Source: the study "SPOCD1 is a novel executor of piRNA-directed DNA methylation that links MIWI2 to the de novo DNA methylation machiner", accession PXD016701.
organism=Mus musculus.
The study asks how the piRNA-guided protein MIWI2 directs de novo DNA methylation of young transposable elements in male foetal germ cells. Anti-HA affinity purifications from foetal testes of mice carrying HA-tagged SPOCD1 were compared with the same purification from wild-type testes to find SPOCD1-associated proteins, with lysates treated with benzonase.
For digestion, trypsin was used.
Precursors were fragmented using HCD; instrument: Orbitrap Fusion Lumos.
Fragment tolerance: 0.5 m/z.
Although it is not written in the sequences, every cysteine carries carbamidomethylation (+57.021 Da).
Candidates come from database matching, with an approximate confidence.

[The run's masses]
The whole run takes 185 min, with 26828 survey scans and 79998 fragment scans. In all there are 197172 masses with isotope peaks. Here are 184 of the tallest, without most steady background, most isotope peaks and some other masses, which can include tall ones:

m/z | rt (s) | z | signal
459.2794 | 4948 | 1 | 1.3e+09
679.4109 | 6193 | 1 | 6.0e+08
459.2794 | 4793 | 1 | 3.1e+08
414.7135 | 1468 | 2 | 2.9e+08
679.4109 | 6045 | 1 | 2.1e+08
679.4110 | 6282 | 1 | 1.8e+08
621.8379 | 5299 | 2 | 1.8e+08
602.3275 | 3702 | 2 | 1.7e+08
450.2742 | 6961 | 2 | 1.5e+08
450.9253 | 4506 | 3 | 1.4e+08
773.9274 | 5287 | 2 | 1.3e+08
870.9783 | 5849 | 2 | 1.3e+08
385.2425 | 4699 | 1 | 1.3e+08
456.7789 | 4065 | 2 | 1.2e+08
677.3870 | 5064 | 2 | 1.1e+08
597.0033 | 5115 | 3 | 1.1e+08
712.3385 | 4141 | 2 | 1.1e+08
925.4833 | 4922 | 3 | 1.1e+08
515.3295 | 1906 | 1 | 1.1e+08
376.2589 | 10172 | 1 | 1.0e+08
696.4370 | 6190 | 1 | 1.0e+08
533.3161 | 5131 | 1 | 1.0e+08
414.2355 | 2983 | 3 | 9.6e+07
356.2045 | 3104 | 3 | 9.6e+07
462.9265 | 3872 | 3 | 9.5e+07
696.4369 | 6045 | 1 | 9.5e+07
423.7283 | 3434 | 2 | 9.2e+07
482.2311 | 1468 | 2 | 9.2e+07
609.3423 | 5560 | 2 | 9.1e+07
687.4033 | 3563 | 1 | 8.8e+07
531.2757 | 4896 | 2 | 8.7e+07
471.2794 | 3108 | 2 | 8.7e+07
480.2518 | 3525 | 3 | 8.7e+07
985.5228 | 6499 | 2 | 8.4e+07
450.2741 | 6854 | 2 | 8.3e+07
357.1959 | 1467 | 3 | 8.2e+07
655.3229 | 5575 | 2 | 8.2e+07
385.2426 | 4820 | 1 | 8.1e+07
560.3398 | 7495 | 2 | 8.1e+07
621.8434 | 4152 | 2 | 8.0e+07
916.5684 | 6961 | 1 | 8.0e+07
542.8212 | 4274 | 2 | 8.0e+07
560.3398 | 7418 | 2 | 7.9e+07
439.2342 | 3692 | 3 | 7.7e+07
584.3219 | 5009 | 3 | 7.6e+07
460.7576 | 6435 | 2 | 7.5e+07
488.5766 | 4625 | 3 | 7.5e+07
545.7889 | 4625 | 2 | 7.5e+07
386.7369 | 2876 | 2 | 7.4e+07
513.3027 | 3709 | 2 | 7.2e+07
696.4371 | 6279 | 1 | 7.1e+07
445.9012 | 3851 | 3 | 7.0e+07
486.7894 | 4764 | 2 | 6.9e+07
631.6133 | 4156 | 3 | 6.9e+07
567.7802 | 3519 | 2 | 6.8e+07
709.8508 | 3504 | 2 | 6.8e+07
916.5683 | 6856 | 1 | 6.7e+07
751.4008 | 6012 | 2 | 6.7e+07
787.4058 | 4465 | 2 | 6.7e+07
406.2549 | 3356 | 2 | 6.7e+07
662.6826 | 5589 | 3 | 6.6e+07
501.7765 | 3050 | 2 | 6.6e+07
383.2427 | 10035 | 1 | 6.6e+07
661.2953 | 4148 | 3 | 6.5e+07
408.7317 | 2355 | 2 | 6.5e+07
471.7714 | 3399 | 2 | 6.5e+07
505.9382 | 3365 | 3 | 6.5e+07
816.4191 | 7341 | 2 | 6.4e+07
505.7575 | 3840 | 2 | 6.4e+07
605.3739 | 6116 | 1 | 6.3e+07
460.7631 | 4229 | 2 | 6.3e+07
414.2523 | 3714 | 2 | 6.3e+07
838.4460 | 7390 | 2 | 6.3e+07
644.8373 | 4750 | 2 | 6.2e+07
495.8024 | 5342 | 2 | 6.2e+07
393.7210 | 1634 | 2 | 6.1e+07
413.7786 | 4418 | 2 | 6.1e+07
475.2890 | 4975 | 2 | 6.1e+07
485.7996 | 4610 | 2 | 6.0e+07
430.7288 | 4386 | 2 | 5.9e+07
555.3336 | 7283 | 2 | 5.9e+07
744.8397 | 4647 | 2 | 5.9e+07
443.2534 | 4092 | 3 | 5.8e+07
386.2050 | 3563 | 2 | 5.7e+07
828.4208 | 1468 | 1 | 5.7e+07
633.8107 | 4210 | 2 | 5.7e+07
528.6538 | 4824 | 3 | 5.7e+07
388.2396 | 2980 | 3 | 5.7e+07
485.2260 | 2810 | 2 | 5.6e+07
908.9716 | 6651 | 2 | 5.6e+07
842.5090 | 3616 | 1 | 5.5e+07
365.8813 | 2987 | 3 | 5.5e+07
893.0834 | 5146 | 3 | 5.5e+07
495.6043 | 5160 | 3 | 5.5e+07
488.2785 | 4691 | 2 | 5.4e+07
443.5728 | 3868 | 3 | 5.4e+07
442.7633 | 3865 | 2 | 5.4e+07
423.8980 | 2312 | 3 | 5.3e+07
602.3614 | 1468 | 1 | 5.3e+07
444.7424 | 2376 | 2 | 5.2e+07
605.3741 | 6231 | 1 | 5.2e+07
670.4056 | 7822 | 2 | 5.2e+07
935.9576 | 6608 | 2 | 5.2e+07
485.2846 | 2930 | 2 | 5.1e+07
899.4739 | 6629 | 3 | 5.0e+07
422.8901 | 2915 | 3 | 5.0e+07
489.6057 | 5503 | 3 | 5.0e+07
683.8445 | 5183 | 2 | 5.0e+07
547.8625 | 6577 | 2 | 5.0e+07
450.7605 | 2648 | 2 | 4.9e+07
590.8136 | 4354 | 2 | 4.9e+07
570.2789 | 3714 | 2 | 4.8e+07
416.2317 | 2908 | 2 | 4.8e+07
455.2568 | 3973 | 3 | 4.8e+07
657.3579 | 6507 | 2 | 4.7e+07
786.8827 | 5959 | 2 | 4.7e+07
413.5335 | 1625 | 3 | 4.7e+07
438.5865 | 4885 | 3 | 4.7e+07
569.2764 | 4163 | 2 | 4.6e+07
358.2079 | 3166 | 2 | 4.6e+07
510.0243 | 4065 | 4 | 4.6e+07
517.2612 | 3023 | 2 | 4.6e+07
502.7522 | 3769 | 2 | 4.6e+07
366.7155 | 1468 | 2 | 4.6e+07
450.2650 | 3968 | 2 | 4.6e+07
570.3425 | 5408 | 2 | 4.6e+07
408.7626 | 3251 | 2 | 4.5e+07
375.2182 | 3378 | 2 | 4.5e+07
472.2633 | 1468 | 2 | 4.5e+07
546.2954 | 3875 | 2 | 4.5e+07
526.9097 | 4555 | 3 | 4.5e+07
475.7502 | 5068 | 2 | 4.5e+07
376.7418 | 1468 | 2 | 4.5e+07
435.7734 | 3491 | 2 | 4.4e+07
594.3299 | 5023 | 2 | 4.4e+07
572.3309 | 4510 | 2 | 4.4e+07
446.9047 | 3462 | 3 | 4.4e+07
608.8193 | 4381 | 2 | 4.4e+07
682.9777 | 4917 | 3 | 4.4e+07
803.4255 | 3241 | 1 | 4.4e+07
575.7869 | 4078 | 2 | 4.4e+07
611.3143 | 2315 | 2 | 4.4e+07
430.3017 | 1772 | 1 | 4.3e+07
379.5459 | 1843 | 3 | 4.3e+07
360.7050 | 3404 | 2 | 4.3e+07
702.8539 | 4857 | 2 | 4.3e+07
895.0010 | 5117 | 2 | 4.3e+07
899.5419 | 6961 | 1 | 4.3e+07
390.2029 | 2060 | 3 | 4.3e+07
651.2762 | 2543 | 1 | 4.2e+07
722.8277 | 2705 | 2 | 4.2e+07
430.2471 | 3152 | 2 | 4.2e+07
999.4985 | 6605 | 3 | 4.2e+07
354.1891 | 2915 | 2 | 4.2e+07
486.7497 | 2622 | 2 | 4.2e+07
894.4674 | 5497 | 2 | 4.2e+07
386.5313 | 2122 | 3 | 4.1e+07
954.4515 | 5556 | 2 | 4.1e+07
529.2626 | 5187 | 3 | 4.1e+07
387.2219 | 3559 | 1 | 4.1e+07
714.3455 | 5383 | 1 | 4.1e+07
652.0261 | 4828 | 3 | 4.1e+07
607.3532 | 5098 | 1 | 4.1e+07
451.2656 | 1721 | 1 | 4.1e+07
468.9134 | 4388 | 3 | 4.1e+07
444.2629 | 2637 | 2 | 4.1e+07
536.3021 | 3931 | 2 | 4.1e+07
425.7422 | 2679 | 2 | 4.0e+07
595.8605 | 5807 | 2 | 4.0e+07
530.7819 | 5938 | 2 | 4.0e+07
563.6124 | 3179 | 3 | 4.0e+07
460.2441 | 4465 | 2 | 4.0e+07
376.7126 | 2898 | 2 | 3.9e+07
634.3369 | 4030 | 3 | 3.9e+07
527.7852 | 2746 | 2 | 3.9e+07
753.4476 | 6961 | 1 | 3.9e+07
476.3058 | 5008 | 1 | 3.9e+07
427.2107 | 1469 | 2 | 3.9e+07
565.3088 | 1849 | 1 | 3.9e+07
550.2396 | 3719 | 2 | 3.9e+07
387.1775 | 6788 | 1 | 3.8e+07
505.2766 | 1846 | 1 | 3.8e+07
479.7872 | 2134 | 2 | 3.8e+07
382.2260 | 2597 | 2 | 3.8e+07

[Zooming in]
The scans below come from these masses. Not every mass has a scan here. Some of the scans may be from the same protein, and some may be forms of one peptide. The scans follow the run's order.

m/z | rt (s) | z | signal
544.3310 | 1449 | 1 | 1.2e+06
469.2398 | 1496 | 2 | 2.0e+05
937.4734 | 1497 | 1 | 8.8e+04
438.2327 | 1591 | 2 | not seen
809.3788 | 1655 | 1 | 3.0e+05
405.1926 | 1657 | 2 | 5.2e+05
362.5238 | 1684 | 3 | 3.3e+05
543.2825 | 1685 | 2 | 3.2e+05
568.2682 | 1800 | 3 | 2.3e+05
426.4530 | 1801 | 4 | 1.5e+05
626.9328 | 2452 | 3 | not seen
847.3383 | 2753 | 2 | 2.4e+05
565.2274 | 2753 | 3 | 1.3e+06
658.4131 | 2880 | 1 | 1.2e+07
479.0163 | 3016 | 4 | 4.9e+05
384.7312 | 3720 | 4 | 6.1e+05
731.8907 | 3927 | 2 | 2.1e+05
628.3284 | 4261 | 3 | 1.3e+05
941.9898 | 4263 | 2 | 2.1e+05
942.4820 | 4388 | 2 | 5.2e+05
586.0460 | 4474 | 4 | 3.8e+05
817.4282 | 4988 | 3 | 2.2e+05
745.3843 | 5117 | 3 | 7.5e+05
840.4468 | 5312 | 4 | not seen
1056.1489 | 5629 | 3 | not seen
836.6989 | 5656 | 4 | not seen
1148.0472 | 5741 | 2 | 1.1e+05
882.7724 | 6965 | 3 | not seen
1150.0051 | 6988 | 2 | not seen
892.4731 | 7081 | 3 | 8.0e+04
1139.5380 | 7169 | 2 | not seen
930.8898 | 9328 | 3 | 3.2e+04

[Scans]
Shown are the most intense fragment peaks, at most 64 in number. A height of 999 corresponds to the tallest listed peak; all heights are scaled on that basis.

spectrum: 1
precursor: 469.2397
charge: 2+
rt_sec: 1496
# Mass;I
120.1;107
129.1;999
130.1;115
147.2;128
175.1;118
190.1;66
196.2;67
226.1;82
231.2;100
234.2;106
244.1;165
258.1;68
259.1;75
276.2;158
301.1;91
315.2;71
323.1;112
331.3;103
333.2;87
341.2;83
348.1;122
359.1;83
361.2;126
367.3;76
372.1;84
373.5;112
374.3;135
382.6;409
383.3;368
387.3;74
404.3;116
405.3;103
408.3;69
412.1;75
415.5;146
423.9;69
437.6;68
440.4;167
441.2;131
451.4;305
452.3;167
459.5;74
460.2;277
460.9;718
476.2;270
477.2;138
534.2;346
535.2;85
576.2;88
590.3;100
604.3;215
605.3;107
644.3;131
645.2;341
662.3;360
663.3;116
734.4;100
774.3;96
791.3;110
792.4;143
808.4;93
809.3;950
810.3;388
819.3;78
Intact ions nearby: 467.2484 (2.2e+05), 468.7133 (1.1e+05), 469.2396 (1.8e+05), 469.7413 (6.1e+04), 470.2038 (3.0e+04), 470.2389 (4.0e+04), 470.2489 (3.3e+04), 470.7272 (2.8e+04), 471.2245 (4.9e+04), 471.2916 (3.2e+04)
Labelled peaks: y1 (147.2), y2 (234.2), y3 (348.1), y4 (477.2), y5 (534.2), y6 (662.3), y7 (809.3), b2 (276.2), b3 (404.3), b5 (590.3), b7 (791.3), y1-H2O (129.1), y6-NH3 (645.2), y7-NH3 (792.4), b2-H2O (258.1), b2-NH3 (259.1), b7-NH3 (774.3), immonium F (120.1), y5 M+1 (535.2), y6 M+1 (663.3), y7 M+1 (810.3)
Top candidate: KFQGENSK 0.99
From: Coiled-coil domain-containing protein 124 (Ccdc124, Q9D8X2)

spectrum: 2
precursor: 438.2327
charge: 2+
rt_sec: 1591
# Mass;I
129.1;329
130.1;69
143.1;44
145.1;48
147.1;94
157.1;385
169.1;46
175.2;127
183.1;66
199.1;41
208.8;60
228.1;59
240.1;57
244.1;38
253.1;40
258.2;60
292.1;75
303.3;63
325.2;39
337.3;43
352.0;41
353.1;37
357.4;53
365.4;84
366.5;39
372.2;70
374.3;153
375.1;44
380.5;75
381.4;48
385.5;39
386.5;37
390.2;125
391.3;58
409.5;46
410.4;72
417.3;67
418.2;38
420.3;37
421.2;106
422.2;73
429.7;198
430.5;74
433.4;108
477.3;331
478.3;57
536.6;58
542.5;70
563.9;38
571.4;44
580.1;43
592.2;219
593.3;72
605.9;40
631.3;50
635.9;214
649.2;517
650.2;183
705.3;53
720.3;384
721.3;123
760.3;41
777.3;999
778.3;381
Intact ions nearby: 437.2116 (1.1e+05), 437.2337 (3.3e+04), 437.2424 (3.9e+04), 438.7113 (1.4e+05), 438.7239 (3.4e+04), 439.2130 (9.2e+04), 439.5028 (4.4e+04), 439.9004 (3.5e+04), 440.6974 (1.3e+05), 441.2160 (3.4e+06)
Labelled peaks: y1 (147.1), y3 (390.2), y6++ (374.3), b2 (258.2), y1-H2O (129.1), b2-H2O (240.1), b6++ or y6-H2O++ (365.4)
Top candidate: KENNKDK 0.90
From: Homeobox protein Hox-D8 (Hoxd8, P23463) (or a close relative)

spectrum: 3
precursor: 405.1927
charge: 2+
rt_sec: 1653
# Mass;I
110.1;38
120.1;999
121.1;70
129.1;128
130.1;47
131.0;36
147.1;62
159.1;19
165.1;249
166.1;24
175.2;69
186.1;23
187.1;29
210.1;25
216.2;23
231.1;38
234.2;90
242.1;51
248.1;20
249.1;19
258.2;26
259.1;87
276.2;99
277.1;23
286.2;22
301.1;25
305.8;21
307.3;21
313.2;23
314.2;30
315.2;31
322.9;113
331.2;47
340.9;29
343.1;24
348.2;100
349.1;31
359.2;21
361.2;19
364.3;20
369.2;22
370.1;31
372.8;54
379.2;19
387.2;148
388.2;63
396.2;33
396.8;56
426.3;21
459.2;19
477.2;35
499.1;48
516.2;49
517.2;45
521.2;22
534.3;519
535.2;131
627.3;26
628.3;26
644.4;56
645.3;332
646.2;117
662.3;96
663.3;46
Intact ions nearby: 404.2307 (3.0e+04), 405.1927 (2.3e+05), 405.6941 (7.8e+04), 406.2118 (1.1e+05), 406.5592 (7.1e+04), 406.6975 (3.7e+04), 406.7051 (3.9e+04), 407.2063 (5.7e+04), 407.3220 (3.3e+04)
Relative to scan 1, the neutral mass is about 128.09 Da lighter. The peaks in common include that scan's y1, y2, y3, y4, y5 and y6. Shifted by that mass: scan 1's b3 to 276.2 (b2 here), b7 to 663.3 (b6 here).
Labelled peaks: y1 (147.1), y2 (234.2), y3 (348.2), y4 (477.2), y5 (534.3), y6 (662.3), b2 (276.2), b6 (663.3), y1-H2O (129.1), y2-H2O (216.2), y3-NH3 (331.2), y4-H2O (459.2), y5-H2O (516.2), y6-H2O (644.4), y6-H2O++ (322.9), b2-H2O (258.2), b2-NH3 (259.1), b3-H2O (315.2), a2 (248.1), b6-H2O or y6-NH3 (645.3), y5 M+1 (535.2)
Top candidate: FQGENSK 0.99
From: Coiled-coil domain-containing protein 124 (Ccdc124, Q9D8X2)

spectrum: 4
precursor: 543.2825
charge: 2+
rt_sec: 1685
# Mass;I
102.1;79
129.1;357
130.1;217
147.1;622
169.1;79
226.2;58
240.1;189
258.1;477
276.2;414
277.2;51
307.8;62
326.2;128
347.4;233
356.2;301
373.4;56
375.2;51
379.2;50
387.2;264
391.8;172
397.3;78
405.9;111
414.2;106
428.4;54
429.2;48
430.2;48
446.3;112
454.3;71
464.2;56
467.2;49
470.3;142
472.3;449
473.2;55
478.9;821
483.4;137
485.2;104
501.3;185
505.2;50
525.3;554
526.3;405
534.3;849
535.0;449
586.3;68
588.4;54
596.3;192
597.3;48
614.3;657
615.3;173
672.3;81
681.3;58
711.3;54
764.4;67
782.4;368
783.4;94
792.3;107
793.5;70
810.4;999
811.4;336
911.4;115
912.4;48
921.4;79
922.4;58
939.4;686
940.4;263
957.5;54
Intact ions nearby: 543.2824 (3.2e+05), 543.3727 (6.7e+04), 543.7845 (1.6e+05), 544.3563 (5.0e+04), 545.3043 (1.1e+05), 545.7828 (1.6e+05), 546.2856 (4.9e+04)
Labelled peaks: y1 (147.1), y2 (276.2), y3 (375.2), y4 (472.3), y6 (672.3), y8++ (478.9), b2 (258.1), b3 (414.2), b4 (485.2), b5 (614.3), b6 (711.3), b6++ (356.2), b7 (810.4), b8 (939.4), y1-H2O (129.1), y4-H2O (454.3), b2-H2O (240.1), b4-H2O (467.2), b5-H2O (596.3), b7-H2O (792.3), b8-H2O (921.4), a1 (102.1), a5 (586.3), a8 (911.4), b7++ or y7-H2O++ (405.9), precursor-H2O++ (534.3), y4 M+1 (473.2), b5 M+1 (615.3), b7 M+1 (811.4), b8 M+1 (940.4)
Top candidate: EQRAEPVEK 0.99
From: Coiled-coil domain-containing protein 124 (Ccdc124, Q9D8X2)

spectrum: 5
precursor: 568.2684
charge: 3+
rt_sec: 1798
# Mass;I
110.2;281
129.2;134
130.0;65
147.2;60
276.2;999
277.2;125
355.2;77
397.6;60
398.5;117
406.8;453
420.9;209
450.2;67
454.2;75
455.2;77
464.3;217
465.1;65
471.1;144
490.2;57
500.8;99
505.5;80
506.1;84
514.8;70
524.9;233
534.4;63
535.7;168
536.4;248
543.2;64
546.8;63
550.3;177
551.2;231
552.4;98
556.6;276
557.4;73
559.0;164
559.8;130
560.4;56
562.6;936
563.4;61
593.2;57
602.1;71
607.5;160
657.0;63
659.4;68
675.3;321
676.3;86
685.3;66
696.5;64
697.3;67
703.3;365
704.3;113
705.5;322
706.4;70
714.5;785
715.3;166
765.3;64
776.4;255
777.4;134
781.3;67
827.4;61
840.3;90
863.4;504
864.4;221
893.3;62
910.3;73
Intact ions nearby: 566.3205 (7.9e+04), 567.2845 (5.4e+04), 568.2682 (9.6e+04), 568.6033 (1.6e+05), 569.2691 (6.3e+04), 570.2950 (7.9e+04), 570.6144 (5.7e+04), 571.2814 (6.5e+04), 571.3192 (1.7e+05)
Labelled peaks: y2 (276.2), y4 (490.2), y6 (675.3), y7 (776.4), y8 (863.4), y9++ (500.8), y10++ (551.2), y14+++ (524.9), b5 (602.1), b6 (703.3), b7 (840.3), b7++ (420.9), b8++ (464.3), b9++ (514.8), b10++ (543.2), b11++ (607.5), b12++ (657.0), b13++ (714.5), b6-H2O (685.3), b8-NH3 (910.3), b8-H2O++ (455.2), b13-H2O++ (705.5), precursor-H2O+++ (562.6), immonium H (110.2), y6 M+1 (676.3), b6 M+1 (704.3), y7 M+1 (777.4), y8 M+1 (864.4)
Top candidate: MRAENTHSTGQVDTR 0.99
From: Ankyrin repeat and KH domain containing 1 (Ankhd1, E9PUR0)

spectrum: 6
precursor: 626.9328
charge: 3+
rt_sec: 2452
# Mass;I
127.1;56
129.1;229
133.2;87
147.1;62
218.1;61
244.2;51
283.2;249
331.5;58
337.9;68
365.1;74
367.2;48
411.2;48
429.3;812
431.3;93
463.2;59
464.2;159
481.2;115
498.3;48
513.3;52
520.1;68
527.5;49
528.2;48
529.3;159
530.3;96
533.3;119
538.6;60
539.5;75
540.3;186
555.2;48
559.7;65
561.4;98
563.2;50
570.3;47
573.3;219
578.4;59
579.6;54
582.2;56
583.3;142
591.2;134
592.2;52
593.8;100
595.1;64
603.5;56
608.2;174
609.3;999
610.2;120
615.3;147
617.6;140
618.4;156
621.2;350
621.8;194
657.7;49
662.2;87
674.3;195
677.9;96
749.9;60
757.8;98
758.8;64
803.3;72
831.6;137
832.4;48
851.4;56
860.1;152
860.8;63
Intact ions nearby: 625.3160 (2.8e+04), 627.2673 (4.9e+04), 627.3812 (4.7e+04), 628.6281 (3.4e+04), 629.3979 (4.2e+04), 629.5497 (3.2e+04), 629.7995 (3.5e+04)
Labelled peaks: y1 (147.1), y4 (431.3), y6 (674.3), y7 (803.3), y11++ (609.3), y12++ (677.9), y13++ (757.8), y14++ (831.6), y15++ (860.1), b2 (218.1), b3 (365.1), b5 (662.2), y1-H2O (129.1), a1 (133.2), precursor-H2O+++ (621.2)
Top candidate: CGFCHVGEEENEARGK 0.99
From: PHD finger protein 6 (Phf6, Q9D4J7)

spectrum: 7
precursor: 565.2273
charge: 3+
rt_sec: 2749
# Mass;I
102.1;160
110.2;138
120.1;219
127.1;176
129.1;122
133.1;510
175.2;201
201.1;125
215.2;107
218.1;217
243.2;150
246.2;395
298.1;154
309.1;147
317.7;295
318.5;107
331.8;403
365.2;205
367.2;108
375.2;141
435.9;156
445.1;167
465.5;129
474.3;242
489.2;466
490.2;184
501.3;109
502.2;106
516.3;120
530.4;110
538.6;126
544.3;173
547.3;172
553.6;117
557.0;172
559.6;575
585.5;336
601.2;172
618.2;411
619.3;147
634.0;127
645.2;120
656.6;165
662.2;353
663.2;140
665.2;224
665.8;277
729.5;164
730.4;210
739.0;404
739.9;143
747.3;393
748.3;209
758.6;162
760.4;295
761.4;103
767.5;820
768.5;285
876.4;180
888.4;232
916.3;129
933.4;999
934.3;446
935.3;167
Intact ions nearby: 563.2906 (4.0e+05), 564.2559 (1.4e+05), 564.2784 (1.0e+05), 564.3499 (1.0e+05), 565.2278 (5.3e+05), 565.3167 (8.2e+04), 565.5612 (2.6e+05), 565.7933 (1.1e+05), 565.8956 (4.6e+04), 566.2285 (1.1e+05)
Relative to scan 6, the neutral mass is about 185.12 Da lighter. The peaks in common include that scan's b2, b3 and b5. Shifted by that mass, divided by the ion's charge: that scan's y4 to 246.2 (y2 here), y6 to 489.2 (y4 here), y7 to 618.2 (y5 here), y12++ to 585.5 (y10++ here), y13++ to 665.2 (y11++ here).
Labelled peaks: y1 (175.2), y2 (246.2), y3 (375.2), y4 (489.2), y5 (618.2), y6 (747.3), y7 (876.4), y8 (933.4), y10++ (585.5), y11++ (665.2), y12++ (739.0), y13++ (767.5), b2 (218.1), b3 (365.2), b5 (662.2), b5++ (331.8), b8++ (474.3), b9++ (538.6), b13++ (760.4), y5-NH3 (601.2), a1 (133.1), precursor-H2O+++ (559.6), immonium H (110.2), immonium F (120.1), y4 M+1 (490.2), y5 M+1 (619.3), b5 M+1 (663.2), y6 M+1 (748.3), y8 M+1 (934.3)
Top candidate: CGFCHVGEEENEAR 0.99
From: PHD finger protein 6 (Phf6, Q9D4J7)

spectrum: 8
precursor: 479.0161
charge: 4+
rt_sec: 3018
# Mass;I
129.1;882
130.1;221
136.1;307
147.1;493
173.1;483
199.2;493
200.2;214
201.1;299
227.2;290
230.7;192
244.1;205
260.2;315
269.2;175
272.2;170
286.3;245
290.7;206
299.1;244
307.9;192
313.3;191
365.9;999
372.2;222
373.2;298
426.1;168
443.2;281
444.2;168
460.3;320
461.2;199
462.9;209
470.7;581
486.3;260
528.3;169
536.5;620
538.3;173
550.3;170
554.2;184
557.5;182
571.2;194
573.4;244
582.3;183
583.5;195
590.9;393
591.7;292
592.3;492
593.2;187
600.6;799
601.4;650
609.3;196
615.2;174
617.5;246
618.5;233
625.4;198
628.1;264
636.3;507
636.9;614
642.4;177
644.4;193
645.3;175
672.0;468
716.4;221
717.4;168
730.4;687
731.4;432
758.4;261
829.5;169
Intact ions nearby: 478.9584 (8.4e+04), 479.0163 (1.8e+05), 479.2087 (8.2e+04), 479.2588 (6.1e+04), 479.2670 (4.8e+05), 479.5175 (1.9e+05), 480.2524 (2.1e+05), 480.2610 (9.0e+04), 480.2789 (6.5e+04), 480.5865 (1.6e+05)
Labelled peaks: y1 (147.1), y2 (260.2), y3 (373.2), y4 (486.3), y5 (573.4), y6 (644.4), y7 (758.4), y10++ (536.5), y11++ (600.6), y12++ (636.3), y13++ (672.0), b4 (443.2), b5 (571.2), b5++ (286.3), b6 (642.4), y1-H2O (129.1), b5-NH3 (554.2)
Top candidate: AKDQQAAEANKNASILLK 0.99
From: Ankyrin repeat and KH domain containing 1 (Ankhd1, E9PUR0)

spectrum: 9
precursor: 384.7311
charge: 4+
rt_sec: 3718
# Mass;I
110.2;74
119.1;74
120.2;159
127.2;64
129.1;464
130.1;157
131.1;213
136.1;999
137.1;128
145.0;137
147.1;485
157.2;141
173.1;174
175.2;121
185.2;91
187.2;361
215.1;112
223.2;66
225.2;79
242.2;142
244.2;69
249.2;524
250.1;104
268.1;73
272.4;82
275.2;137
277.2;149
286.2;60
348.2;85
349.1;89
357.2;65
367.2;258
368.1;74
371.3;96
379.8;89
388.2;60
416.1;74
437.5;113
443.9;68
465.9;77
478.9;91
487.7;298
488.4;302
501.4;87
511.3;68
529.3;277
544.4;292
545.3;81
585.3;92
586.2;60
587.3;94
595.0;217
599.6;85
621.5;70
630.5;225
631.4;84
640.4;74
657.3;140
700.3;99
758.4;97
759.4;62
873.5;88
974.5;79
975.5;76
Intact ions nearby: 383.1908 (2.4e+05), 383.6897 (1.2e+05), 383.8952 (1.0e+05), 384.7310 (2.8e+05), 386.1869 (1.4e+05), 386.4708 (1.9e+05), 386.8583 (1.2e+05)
Labelled peaks: y1 (147.1), y2 (275.2), y3 (388.2), y4 (501.4), y6 (758.4), y6++ (379.8), y7 (873.5), y7++ (437.5), y8 (974.5), y8++ (487.7), y10++ (595.0), b2 (277.2), b3 (348.2), y1-H2O (129.1), y11-H2O++ (621.5), a2 (249.2), y9++ or b5-H2O (544.4), y5 or y11++ (630.5), immonium Y (136.1), y6 M+1 (759.4)
Top candidate: YIATITDKELLKK 0.99
From: Ankyrin repeat and KH domain containing 1 (Ankhd1, E9PUR0)

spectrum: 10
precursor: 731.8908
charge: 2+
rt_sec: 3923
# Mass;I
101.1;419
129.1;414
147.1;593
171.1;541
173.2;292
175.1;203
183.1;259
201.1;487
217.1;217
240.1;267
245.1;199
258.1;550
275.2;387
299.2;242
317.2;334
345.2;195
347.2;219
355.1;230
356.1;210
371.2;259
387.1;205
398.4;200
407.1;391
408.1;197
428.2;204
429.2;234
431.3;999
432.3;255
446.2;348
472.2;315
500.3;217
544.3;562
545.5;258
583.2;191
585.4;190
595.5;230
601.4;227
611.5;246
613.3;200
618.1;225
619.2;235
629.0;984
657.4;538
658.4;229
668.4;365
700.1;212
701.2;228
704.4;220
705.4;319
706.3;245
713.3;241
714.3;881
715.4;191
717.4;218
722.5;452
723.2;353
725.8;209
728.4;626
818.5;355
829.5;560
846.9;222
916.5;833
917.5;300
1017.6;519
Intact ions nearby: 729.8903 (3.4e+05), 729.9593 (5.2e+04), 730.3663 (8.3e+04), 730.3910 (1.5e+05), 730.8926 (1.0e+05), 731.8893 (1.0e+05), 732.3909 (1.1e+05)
Labelled peaks: y1 (147.1), y2 (275.2), y4 (431.3), y5 (544.3), y6 (657.4), y7 (728.4), y8 (829.5), y9 (916.5), y10 (1017.6), b3 (317.2), b4 (446.2), y1-H2O (129.1), b2-H2O (171.1), b3-H2O (299.2), b4-H2O (428.2), b4-NH3 (429.2), b7-H2O (717.4), precursor-H2O++ (723.2), y4 M+1 (432.3), y5 M+1 (545.5), y6 M+1 (658.4), y9 M+1 (917.5)
Top candidate: TSQETSTALLGVQK 0.99
From: Ankyrin repeat and KH domain containing 1 (Ankhd1, E9PUR0)

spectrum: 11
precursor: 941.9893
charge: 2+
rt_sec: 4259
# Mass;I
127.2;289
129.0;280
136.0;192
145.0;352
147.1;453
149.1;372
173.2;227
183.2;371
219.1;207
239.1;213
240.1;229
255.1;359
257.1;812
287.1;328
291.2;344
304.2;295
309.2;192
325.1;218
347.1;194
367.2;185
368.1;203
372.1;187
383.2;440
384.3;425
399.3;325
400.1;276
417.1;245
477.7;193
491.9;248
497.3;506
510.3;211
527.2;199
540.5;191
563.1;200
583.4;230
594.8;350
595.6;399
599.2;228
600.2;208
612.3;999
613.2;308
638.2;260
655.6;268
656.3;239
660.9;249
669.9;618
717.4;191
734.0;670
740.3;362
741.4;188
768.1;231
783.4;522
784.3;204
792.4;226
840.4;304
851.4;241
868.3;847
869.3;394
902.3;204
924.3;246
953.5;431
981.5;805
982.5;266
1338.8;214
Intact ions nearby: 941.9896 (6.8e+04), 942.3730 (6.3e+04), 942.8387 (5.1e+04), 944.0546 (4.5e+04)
Labelled peaks: y3 (304.2), y4 (417.1), y8 (902.3), b5 (497.3), b6 (612.3), b7 (740.3), b8 (868.3), b9 (981.5), b12 (1338.8), b12++ (669.9), b13++ (734.0), y4-H2O (399.3), y5-H2O (527.2), y6-NH3 (656.3), y7-H2O (783.4), b4-NH3 (367.2), b8-NH3 (851.4), b6 M+1 (613.2), b7 M+1 (741.4), y7-H2O M+1 (784.3), b8 M+1 (869.3), b9 M+1 (982.5)
Top candidate: GRVAIDQQLTQQQLNGN 0.99
From: PHD finger protein 6 (Phf6, Q9D4J7)

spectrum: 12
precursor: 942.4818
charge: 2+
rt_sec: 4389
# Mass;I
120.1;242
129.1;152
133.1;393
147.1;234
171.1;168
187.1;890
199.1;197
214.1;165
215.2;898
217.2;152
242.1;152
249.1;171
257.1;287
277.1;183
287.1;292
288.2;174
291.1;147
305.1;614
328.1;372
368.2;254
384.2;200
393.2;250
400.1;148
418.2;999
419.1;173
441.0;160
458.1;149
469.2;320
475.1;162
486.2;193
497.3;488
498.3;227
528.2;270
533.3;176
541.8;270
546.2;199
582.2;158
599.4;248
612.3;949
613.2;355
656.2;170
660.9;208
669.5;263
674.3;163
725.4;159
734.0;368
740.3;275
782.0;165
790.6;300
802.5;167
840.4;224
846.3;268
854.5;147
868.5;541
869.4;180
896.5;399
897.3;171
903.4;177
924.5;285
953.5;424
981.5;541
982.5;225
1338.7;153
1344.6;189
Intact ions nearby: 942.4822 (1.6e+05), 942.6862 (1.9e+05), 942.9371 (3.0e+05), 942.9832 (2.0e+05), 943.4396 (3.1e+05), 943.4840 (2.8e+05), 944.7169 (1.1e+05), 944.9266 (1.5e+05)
Against scan 11, the neutral mass is about 0.99 Da heavier. Shared peaks include that scan's b5, b6, b7, b8, b9, b12 and b13++.
Labelled peaks: y1 (133.1), y3 (305.1), y4 (418.2), y5 (546.2), y6 (674.3), y8 (903.4), b2 (214.1), b4 (384.2), b5 (497.3), b6 (612.3), b7 (740.3), b8 (868.5), b9 (981.5), b10++ (541.8), b12 (1338.7), b13++ (734.0), b14++ (790.6), y3-H2O (287.1), y4-H2O (400.1), y5-H2O (528.2), y6-H2O (656.2), a8 (840.4), y4 M+1 (419.1), b6 M+1 (613.2), b8 M+1 (869.4), b9 M+1 (982.5)
Top candidate: GRVAIDQQLTQQQLN[Deamidated]GN 0.95
From: PHD finger protein 6 (Phf6, Q9D4J7)

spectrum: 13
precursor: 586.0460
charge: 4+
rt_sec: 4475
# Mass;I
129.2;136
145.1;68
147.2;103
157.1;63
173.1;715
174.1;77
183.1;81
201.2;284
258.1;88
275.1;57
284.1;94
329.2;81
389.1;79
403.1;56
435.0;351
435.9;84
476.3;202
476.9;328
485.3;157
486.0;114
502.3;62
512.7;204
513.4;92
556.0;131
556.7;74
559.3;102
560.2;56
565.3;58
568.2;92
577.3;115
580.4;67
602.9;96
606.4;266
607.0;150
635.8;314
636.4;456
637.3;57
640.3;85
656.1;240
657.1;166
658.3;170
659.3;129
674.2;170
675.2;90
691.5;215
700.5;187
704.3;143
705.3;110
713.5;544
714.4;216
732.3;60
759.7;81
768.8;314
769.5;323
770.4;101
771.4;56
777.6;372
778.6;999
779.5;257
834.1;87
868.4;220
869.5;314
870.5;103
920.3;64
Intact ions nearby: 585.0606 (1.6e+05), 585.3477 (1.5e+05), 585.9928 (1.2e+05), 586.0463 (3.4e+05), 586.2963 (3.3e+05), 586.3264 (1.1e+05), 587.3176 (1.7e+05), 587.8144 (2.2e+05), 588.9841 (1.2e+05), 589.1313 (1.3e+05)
Labelled peaks: y1 (147.2), y3 (403.1), y6 (732.3), y11++ (606.4), y12++ (656.1), y13++ (713.5), y14++ (777.6), y15++ (834.1), y16++ (869.5), y17++ (920.3), b4 (389.1), b5 (502.3), b7 (674.2), b11++ (565.3), b5-NH3 (485.3), y2-NH3 or b3-NH3 (258.1), b7 M+1 (675.2)
Top candidate: GGCNITAIQDVTGAHIDVDKQK isolated at M+1 0.99
From: Ankyrin repeat and KH domain containing 1 (Ankhd1, E9PUR0)

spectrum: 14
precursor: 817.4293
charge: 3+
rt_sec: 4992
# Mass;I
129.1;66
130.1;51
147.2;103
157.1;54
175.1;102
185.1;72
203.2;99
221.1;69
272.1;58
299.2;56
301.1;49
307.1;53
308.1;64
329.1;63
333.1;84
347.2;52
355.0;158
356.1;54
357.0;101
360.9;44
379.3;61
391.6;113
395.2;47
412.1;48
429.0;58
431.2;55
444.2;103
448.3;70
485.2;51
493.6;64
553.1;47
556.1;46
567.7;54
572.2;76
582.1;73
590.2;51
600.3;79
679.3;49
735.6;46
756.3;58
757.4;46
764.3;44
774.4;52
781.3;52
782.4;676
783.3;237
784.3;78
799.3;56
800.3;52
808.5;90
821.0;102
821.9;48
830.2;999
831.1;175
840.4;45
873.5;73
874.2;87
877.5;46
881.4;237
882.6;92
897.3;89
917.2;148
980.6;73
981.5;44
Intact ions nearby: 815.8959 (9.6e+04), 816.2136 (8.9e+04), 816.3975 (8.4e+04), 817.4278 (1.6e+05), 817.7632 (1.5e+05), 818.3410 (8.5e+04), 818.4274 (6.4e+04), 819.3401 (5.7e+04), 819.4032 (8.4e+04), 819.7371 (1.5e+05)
Labelled peaks: y1 (147.2), y2 (307.1), y3 (444.2), y4 (572.2), y6 (782.4), y6++ (391.6), y7 (881.4), y8 (980.6), y15++ (830.2), y16++ (873.5), y17++ (917.2), b2 (203.2), b4 (347.2), y15-H2O++ (821.0), b2-H2O (185.1), b3-H2O (272.1), b4-H2O (329.1), b7-H2O (600.3), a2 (175.1), y6 M+1 (783.3), y7 M+1 (882.6), y8 M+1 (981.5)
Top candidate: TTSGTGLSSPPLAAQTVVPLQHCK 0.99
From: Transmembrane protein 39B (Tmem39b, Q810L4)

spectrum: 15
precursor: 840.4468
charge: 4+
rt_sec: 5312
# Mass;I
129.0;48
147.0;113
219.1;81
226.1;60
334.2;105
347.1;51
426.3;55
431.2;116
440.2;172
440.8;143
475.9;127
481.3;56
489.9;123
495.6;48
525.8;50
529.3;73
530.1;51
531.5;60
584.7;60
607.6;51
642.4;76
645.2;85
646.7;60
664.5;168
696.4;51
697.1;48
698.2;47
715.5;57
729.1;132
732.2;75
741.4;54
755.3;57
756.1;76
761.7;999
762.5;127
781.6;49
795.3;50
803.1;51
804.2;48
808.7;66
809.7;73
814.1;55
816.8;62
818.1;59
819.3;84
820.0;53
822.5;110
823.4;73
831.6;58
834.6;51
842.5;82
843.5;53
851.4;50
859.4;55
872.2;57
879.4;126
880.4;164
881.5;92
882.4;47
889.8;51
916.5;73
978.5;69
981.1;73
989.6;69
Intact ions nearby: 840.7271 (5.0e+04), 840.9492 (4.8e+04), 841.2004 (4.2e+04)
Against scan 10, this peptide measures about 1895.99 Da heavier. Recurring here: that scan's y1, y4 and y9.
Labelled peaks: y1 (147.0), y4 (431.2), y9 (916.5), y20+++ (729.1), y21+++ (761.7), b8 (879.4), b8++ (440.2), b9 (978.5), b9++ (489.9)
Top candidate: VPIHTLAM[Oxidation]VVPPQEPDRTSQETSTALLGVQK 0.90
From: Ankyrin repeat and KH domain containing 1 (Ankhd1, E9PUR0)

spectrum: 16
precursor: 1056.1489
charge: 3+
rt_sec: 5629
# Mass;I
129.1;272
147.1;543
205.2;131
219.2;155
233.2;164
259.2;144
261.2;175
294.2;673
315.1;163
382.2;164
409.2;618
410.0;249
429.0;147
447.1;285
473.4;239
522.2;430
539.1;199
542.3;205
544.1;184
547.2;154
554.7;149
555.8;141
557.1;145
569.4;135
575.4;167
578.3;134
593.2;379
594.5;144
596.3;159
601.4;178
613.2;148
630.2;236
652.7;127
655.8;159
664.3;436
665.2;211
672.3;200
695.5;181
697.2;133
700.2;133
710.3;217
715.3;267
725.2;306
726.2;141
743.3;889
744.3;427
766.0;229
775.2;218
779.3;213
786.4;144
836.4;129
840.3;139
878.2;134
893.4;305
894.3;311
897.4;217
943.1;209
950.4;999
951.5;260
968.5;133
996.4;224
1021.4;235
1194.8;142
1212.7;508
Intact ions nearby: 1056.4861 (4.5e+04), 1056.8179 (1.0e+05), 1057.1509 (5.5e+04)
Labelled peaks: y1 (147.1), y2 (294.2), y3 (409.2), y3++ (205.2), y4 (522.2), y5 (593.2), y6 (664.3), y7 (779.3), y8 (836.4), y9 (893.4), y10 (950.4), y11 (1021.4), y12++ (554.7), y31++ (1212.7), b2 (261.2), b4 (447.1), b7 (672.3), b8 (743.3), b9 (840.3), b10 (897.4), b11 (996.4), b32++ (1194.8), y1-H2O (129.1), b8-H2O (725.2), a6 (547.2), a8 (715.3), a11 (968.5), b25++ or y23++ (943.1), y6 M+1 (665.2), b8-H2O M+1 (726.2), b8 M+1 (744.3), y10 M+1 (951.5)
Top candidate: LFGEAGPAPGVGGGGGGGGGGGSSSSSSAGGGDAALDFK 0.99
From: a variant or close relative of Ankyrin repeat and KH domain containing 1 (Ankhd1, E9PUR0)

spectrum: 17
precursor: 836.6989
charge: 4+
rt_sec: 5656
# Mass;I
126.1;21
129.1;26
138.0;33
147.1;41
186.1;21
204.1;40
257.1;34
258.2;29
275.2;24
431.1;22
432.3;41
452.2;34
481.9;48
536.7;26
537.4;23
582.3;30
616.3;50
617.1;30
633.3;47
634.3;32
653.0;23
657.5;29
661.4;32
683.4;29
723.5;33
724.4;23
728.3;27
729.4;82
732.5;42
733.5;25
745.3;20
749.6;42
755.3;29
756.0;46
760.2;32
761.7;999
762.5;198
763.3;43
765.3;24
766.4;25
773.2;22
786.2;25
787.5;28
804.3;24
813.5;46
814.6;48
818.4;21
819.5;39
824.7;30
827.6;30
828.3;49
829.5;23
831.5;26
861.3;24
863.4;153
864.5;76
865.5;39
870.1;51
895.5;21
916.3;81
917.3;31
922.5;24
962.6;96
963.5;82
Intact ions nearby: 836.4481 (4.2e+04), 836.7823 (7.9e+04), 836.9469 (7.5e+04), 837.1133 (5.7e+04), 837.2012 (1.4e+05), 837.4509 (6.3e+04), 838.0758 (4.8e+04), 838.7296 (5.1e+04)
Labelled peaks: y1 (147.1), y2 (275.2), y4 (431.1), y6 (657.5), y20+++ (729.4), y21+++ (761.7), b6 (661.4), b7 (732.5), b8 (863.4), b9 (962.6), y2-H2O (257.1), y17++ or y9 (916.3), b7 M+1 (733.5), b8 M+1 (864.5)
Top candidate: VPIHTLAMVVPPQEPDRTSQETSTALLGVQK isolated at M+1 0.90
From: Ankyrin repeat and KH domain containing 1 (Ankhd1, E9PUR0)

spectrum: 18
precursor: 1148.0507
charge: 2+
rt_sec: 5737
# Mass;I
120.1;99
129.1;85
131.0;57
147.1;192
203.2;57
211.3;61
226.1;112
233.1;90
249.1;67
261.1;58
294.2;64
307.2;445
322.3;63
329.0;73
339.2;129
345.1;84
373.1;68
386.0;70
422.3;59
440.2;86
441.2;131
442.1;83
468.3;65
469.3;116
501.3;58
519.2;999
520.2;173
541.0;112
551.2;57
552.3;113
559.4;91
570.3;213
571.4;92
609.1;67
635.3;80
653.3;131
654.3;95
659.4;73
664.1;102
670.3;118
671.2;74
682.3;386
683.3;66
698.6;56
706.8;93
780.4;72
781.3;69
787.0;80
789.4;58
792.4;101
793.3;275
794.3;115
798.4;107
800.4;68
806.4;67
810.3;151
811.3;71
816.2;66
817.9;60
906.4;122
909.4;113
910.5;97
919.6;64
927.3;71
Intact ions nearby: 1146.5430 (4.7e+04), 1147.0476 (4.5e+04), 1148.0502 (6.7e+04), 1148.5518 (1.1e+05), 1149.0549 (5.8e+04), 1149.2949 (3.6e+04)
Labelled peaks: y1 (147.1), y2 (307.2), y3 (422.3), y4 (519.2), y5 (682.3), y6 (810.3), y7 (909.4), b2 (226.1), b3 (339.2), y1-H2O (129.1), y4-H2O (501.3), y6-H2O (792.4), y6-NH3 (793.3), b4-H2O (468.3), b4-NH3 (469.3), b5-NH3 (570.3), b6-H2O (670.3), b7-H2O (798.4), a5 (559.4), immonium F (120.1), y4 M+1 (520.2), b5-NH3 M+1 (571.4), y5 M+1 (683.3), y6-NH3 M+1 (794.3), y6 M+1 (811.3)
Top candidate: QPIFTTQQEAELVQYPDCK 0.99
From: Homeobox protein Hox-D8 (Hoxd8, P23463)

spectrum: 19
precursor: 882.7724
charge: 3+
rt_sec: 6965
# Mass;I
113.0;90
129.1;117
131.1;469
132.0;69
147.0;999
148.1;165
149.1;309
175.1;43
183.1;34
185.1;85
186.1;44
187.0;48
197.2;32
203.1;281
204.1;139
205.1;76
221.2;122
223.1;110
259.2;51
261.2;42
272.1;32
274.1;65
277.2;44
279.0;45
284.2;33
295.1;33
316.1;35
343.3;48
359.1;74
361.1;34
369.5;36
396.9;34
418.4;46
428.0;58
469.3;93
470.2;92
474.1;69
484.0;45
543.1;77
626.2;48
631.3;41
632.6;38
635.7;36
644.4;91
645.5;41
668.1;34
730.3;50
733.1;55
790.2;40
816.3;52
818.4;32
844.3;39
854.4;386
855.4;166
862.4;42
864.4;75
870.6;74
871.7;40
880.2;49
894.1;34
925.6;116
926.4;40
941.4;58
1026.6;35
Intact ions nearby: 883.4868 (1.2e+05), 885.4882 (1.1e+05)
Labelled peaks: y1 (175.1), y6 (644.4), y8 (854.4), y9 (925.6), y10 (1026.6), b3 (274.1), b5 (474.1), a2 (131.1), y6 M+1 (645.5), y8 M+1 (855.4), y9 M+1 (926.4)
Top candidate: ASDLSPVSMPFASNSETAPLTLASPR 0.90
From: Ankyrin repeat and KH domain containing 1 (Ankhd1, E9PUR0)

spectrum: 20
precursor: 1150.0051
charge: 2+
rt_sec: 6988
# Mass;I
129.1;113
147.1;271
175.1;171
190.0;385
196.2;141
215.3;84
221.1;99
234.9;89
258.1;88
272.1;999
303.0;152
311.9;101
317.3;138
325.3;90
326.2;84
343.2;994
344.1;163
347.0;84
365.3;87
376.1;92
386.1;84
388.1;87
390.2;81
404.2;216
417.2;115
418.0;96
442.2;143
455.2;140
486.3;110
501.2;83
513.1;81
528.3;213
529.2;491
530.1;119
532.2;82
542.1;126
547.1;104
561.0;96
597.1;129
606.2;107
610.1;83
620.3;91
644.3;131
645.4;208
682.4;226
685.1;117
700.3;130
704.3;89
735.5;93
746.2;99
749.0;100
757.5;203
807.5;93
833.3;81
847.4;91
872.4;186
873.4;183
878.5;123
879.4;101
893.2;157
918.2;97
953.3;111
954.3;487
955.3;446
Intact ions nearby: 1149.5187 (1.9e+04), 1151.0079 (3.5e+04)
Labelled peaks: y1 (175.1), y2 (272.1), y3 (343.2), y4 (442.2), y5 (529.2), y6 (644.3), y7 (757.5), y8 (872.4), y17++ (847.4), b1 (190.0), b2 (303.0), b3 (404.2), b5 (606.2), b3-H2O (386.1), b4-H2O (501.2), a3 (376.1), y5 M+1 (530.1)
Top candidate: [Acetyl]-M[Oxidation]LTDSGGGGTSFEEDLDSVAPR 0.99
From: Ankyrin repeat and KH domain containing 1 (Ankhd1, E9PUR0)

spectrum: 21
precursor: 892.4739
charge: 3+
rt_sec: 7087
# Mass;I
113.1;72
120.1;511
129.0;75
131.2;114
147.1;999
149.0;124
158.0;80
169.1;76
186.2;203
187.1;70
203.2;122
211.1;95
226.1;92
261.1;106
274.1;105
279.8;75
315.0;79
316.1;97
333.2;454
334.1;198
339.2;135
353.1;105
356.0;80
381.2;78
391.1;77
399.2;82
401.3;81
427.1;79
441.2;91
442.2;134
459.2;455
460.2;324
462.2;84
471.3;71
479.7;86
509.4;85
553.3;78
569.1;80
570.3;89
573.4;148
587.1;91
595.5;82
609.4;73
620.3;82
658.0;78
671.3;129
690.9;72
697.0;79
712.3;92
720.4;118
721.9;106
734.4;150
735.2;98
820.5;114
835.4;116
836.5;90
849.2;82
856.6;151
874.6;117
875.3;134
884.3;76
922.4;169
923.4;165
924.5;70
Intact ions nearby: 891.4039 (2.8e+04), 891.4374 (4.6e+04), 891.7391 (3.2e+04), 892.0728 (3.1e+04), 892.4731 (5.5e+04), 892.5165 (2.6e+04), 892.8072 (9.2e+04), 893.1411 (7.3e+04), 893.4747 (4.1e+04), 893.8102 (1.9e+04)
Labelled peaks: y1 (147.1), y2 (261.1), y2++ (131.2), y4 (459.2), y6 (734.4), y7 (835.4), y8 (922.4), b2 (186.2), b3 (333.2), b7 (671.3), b13++ (620.3), y1-H2O (129.0), y4-H2O (441.2), y4-NH3 (442.2), b2-NH3 (169.1), b3-H2O (315.0), b3-NH3 (316.1), a2 (158.0), immonium F (120.1)
Top candidate: NAFPLGAPALVTSQATTLSTFQPTNK 0.90
From: Ankyrin repeat and KH domain containing 1 (Ankhd1, E9PUR0)

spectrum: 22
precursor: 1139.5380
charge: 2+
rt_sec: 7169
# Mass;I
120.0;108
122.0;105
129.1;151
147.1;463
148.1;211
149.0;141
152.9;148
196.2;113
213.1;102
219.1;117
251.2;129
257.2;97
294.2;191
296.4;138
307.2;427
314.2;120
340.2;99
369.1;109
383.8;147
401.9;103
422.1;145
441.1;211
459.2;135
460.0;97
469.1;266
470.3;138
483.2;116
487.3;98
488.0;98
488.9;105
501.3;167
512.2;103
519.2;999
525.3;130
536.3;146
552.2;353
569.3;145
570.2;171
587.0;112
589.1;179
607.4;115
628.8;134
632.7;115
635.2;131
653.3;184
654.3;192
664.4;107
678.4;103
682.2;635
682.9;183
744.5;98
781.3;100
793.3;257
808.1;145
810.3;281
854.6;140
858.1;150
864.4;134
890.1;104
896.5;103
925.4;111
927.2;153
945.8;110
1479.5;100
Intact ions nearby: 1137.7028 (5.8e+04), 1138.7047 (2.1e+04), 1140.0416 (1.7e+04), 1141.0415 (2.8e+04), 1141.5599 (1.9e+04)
Relative to scan 18, this peptide measures about 17.03 Da lighter. The peaks in common include that scan's y1, y2, y3, y4, y5 and y6.
Labelled peaks: y1 (147.1), y2 (307.2), y3 (422.1), y4 (519.2), y5 (682.2), y6 (810.3), y12 (1479.5), b4 (469.1), b5 (570.2), b8 (927.2), y1-H2O (129.1), y6-NH3 (793.3), b5-H2O (552.2), b6-H2O (653.3), b6-NH3 (654.3), b7-H2O (781.3), a3 (294.2), a4 (441.1), immonium F (120.0)
Top candidate: [Gln->pyro-Glu]-QPIFTTQQEAELVQYPDCK 0.99
From: Homeobox protein Hox-D8 (Hoxd8, P23463)

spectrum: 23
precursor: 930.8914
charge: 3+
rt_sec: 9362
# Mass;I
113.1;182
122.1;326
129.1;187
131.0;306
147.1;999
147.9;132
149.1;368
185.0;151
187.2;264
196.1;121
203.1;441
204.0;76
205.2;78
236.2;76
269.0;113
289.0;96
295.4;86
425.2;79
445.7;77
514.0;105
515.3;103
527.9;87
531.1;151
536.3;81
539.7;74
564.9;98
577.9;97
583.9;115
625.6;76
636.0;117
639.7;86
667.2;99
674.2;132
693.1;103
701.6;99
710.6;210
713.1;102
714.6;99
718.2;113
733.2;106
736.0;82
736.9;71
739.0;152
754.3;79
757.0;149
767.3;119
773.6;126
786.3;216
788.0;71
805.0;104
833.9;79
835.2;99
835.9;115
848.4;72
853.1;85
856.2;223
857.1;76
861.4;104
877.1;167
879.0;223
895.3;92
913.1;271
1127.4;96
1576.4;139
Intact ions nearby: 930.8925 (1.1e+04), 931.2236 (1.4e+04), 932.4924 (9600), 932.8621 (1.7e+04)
Labelled peaks: no assignments
Top candidate: unidentified

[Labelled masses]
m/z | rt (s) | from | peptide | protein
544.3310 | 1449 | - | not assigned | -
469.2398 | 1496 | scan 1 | KFQGENSK | Ccdc124
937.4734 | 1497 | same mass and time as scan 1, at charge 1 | KFQGENSK | Ccdc124
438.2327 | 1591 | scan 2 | KENNKDK | Hoxd8 (or a close relative)
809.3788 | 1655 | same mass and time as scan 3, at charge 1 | FQGENSK | Ccdc124
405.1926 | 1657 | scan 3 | FQGENSK | Ccdc124
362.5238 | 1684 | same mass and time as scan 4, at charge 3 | EQRAEPVEK | Ccdc124
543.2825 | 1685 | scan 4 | EQRAEPVEK | Ccdc124
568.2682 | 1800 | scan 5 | MRAENTHSTGQVDTR | Ankhd1
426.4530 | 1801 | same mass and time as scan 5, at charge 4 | MRAENTHSTGQVDTR | Ankhd1
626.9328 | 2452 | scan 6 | CGFCHVGEEENEARGK | Phf6
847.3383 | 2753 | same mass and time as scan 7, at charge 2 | CGFCHVGEEENEAR | Phf6
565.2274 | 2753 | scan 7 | CGFCHVGEEENEAR | Phf6
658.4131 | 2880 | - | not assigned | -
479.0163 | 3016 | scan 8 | AKDQQAAEANKNASILLK | Ankhd1
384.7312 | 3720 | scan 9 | YIATITDKELLKK | Ankhd1
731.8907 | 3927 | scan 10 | TSQETSTALLGVQK | Ankhd1
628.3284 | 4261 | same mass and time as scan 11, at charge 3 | GRVAIDQQLTQQQLNGN | Phf6
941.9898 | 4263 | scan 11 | GRVAIDQQLTQQQLNGN | Phf6
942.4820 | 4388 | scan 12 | GRVAIDQQLTQQQLN[Deamidated]GN | Phf6
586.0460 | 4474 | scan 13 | GGCNITAIQDVTGAHIDVDKQK isolated at M+1 | Ankhd1
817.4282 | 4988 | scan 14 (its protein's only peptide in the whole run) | TTSGTGLSSPPLAAQTVVPLQHCK | Tmem39b (rests on one peptide)
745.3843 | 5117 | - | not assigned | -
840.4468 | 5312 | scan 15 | VPIHTLAM[Oxidation]VVPPQEPDRTSQETSTALLGVQK | Ankhd1
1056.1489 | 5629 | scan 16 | LFGEAGPAPGVGGGGGGGGGGGSSSSSSAGGGDAALDFK | a variant or close relative of Ankhd1
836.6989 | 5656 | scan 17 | VPIHTLAMVVPPQEPDRTSQETSTALLGVQK isolated at M+1 | Ankhd1
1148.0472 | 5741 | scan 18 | QPIFTTQQEAELVQYPDCK | Hoxd8
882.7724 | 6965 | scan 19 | ASDLSPVSMPFASNSETAPLTLASPR | Ankhd1
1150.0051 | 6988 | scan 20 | [Acetyl]-M[Oxidation]LTDSGGGGTSFEEDLDSVAPR | Ankhd1
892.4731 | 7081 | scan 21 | NAFPLGAPALVTSQATTLSTFQPTNK | Ankhd1
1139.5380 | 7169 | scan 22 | [Gln->pyro-Glu]-QPIFTTQQEAELVQYPDCK | Hoxd8
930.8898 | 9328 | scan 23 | not assigned | -

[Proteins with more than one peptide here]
- Scans 1, 3 and 4: 3 peptides of Coiled-coil domain-containing protein 124 (Ccdc124, Q9D8X2). These scans cover residues 4-11 and 106-114 of its 217 residues.
- Scans 2, 18 and 22: 2 peptides of Homeobox protein Hox-D8 (Hoxd8, P23463). These scans cover residues 143-161 and 252-258 of its 289 residues. 1 of the peptides could also come from a close relative.
- Scans 5, 8, 9, 10, 13, 15, 16, 17, 19, 20 and 21: 10 peptides of Ankyrin repeat and KH domain containing 1 (Ankhd1, E9PUR0) or of its close relatives.
- Scans 6, 7, 11 and 12: 3 peptides of PHD finger protein 6 (Phf6, Q9D4J7). These scans cover residues 212-227 and 348-364 of its 364 residues.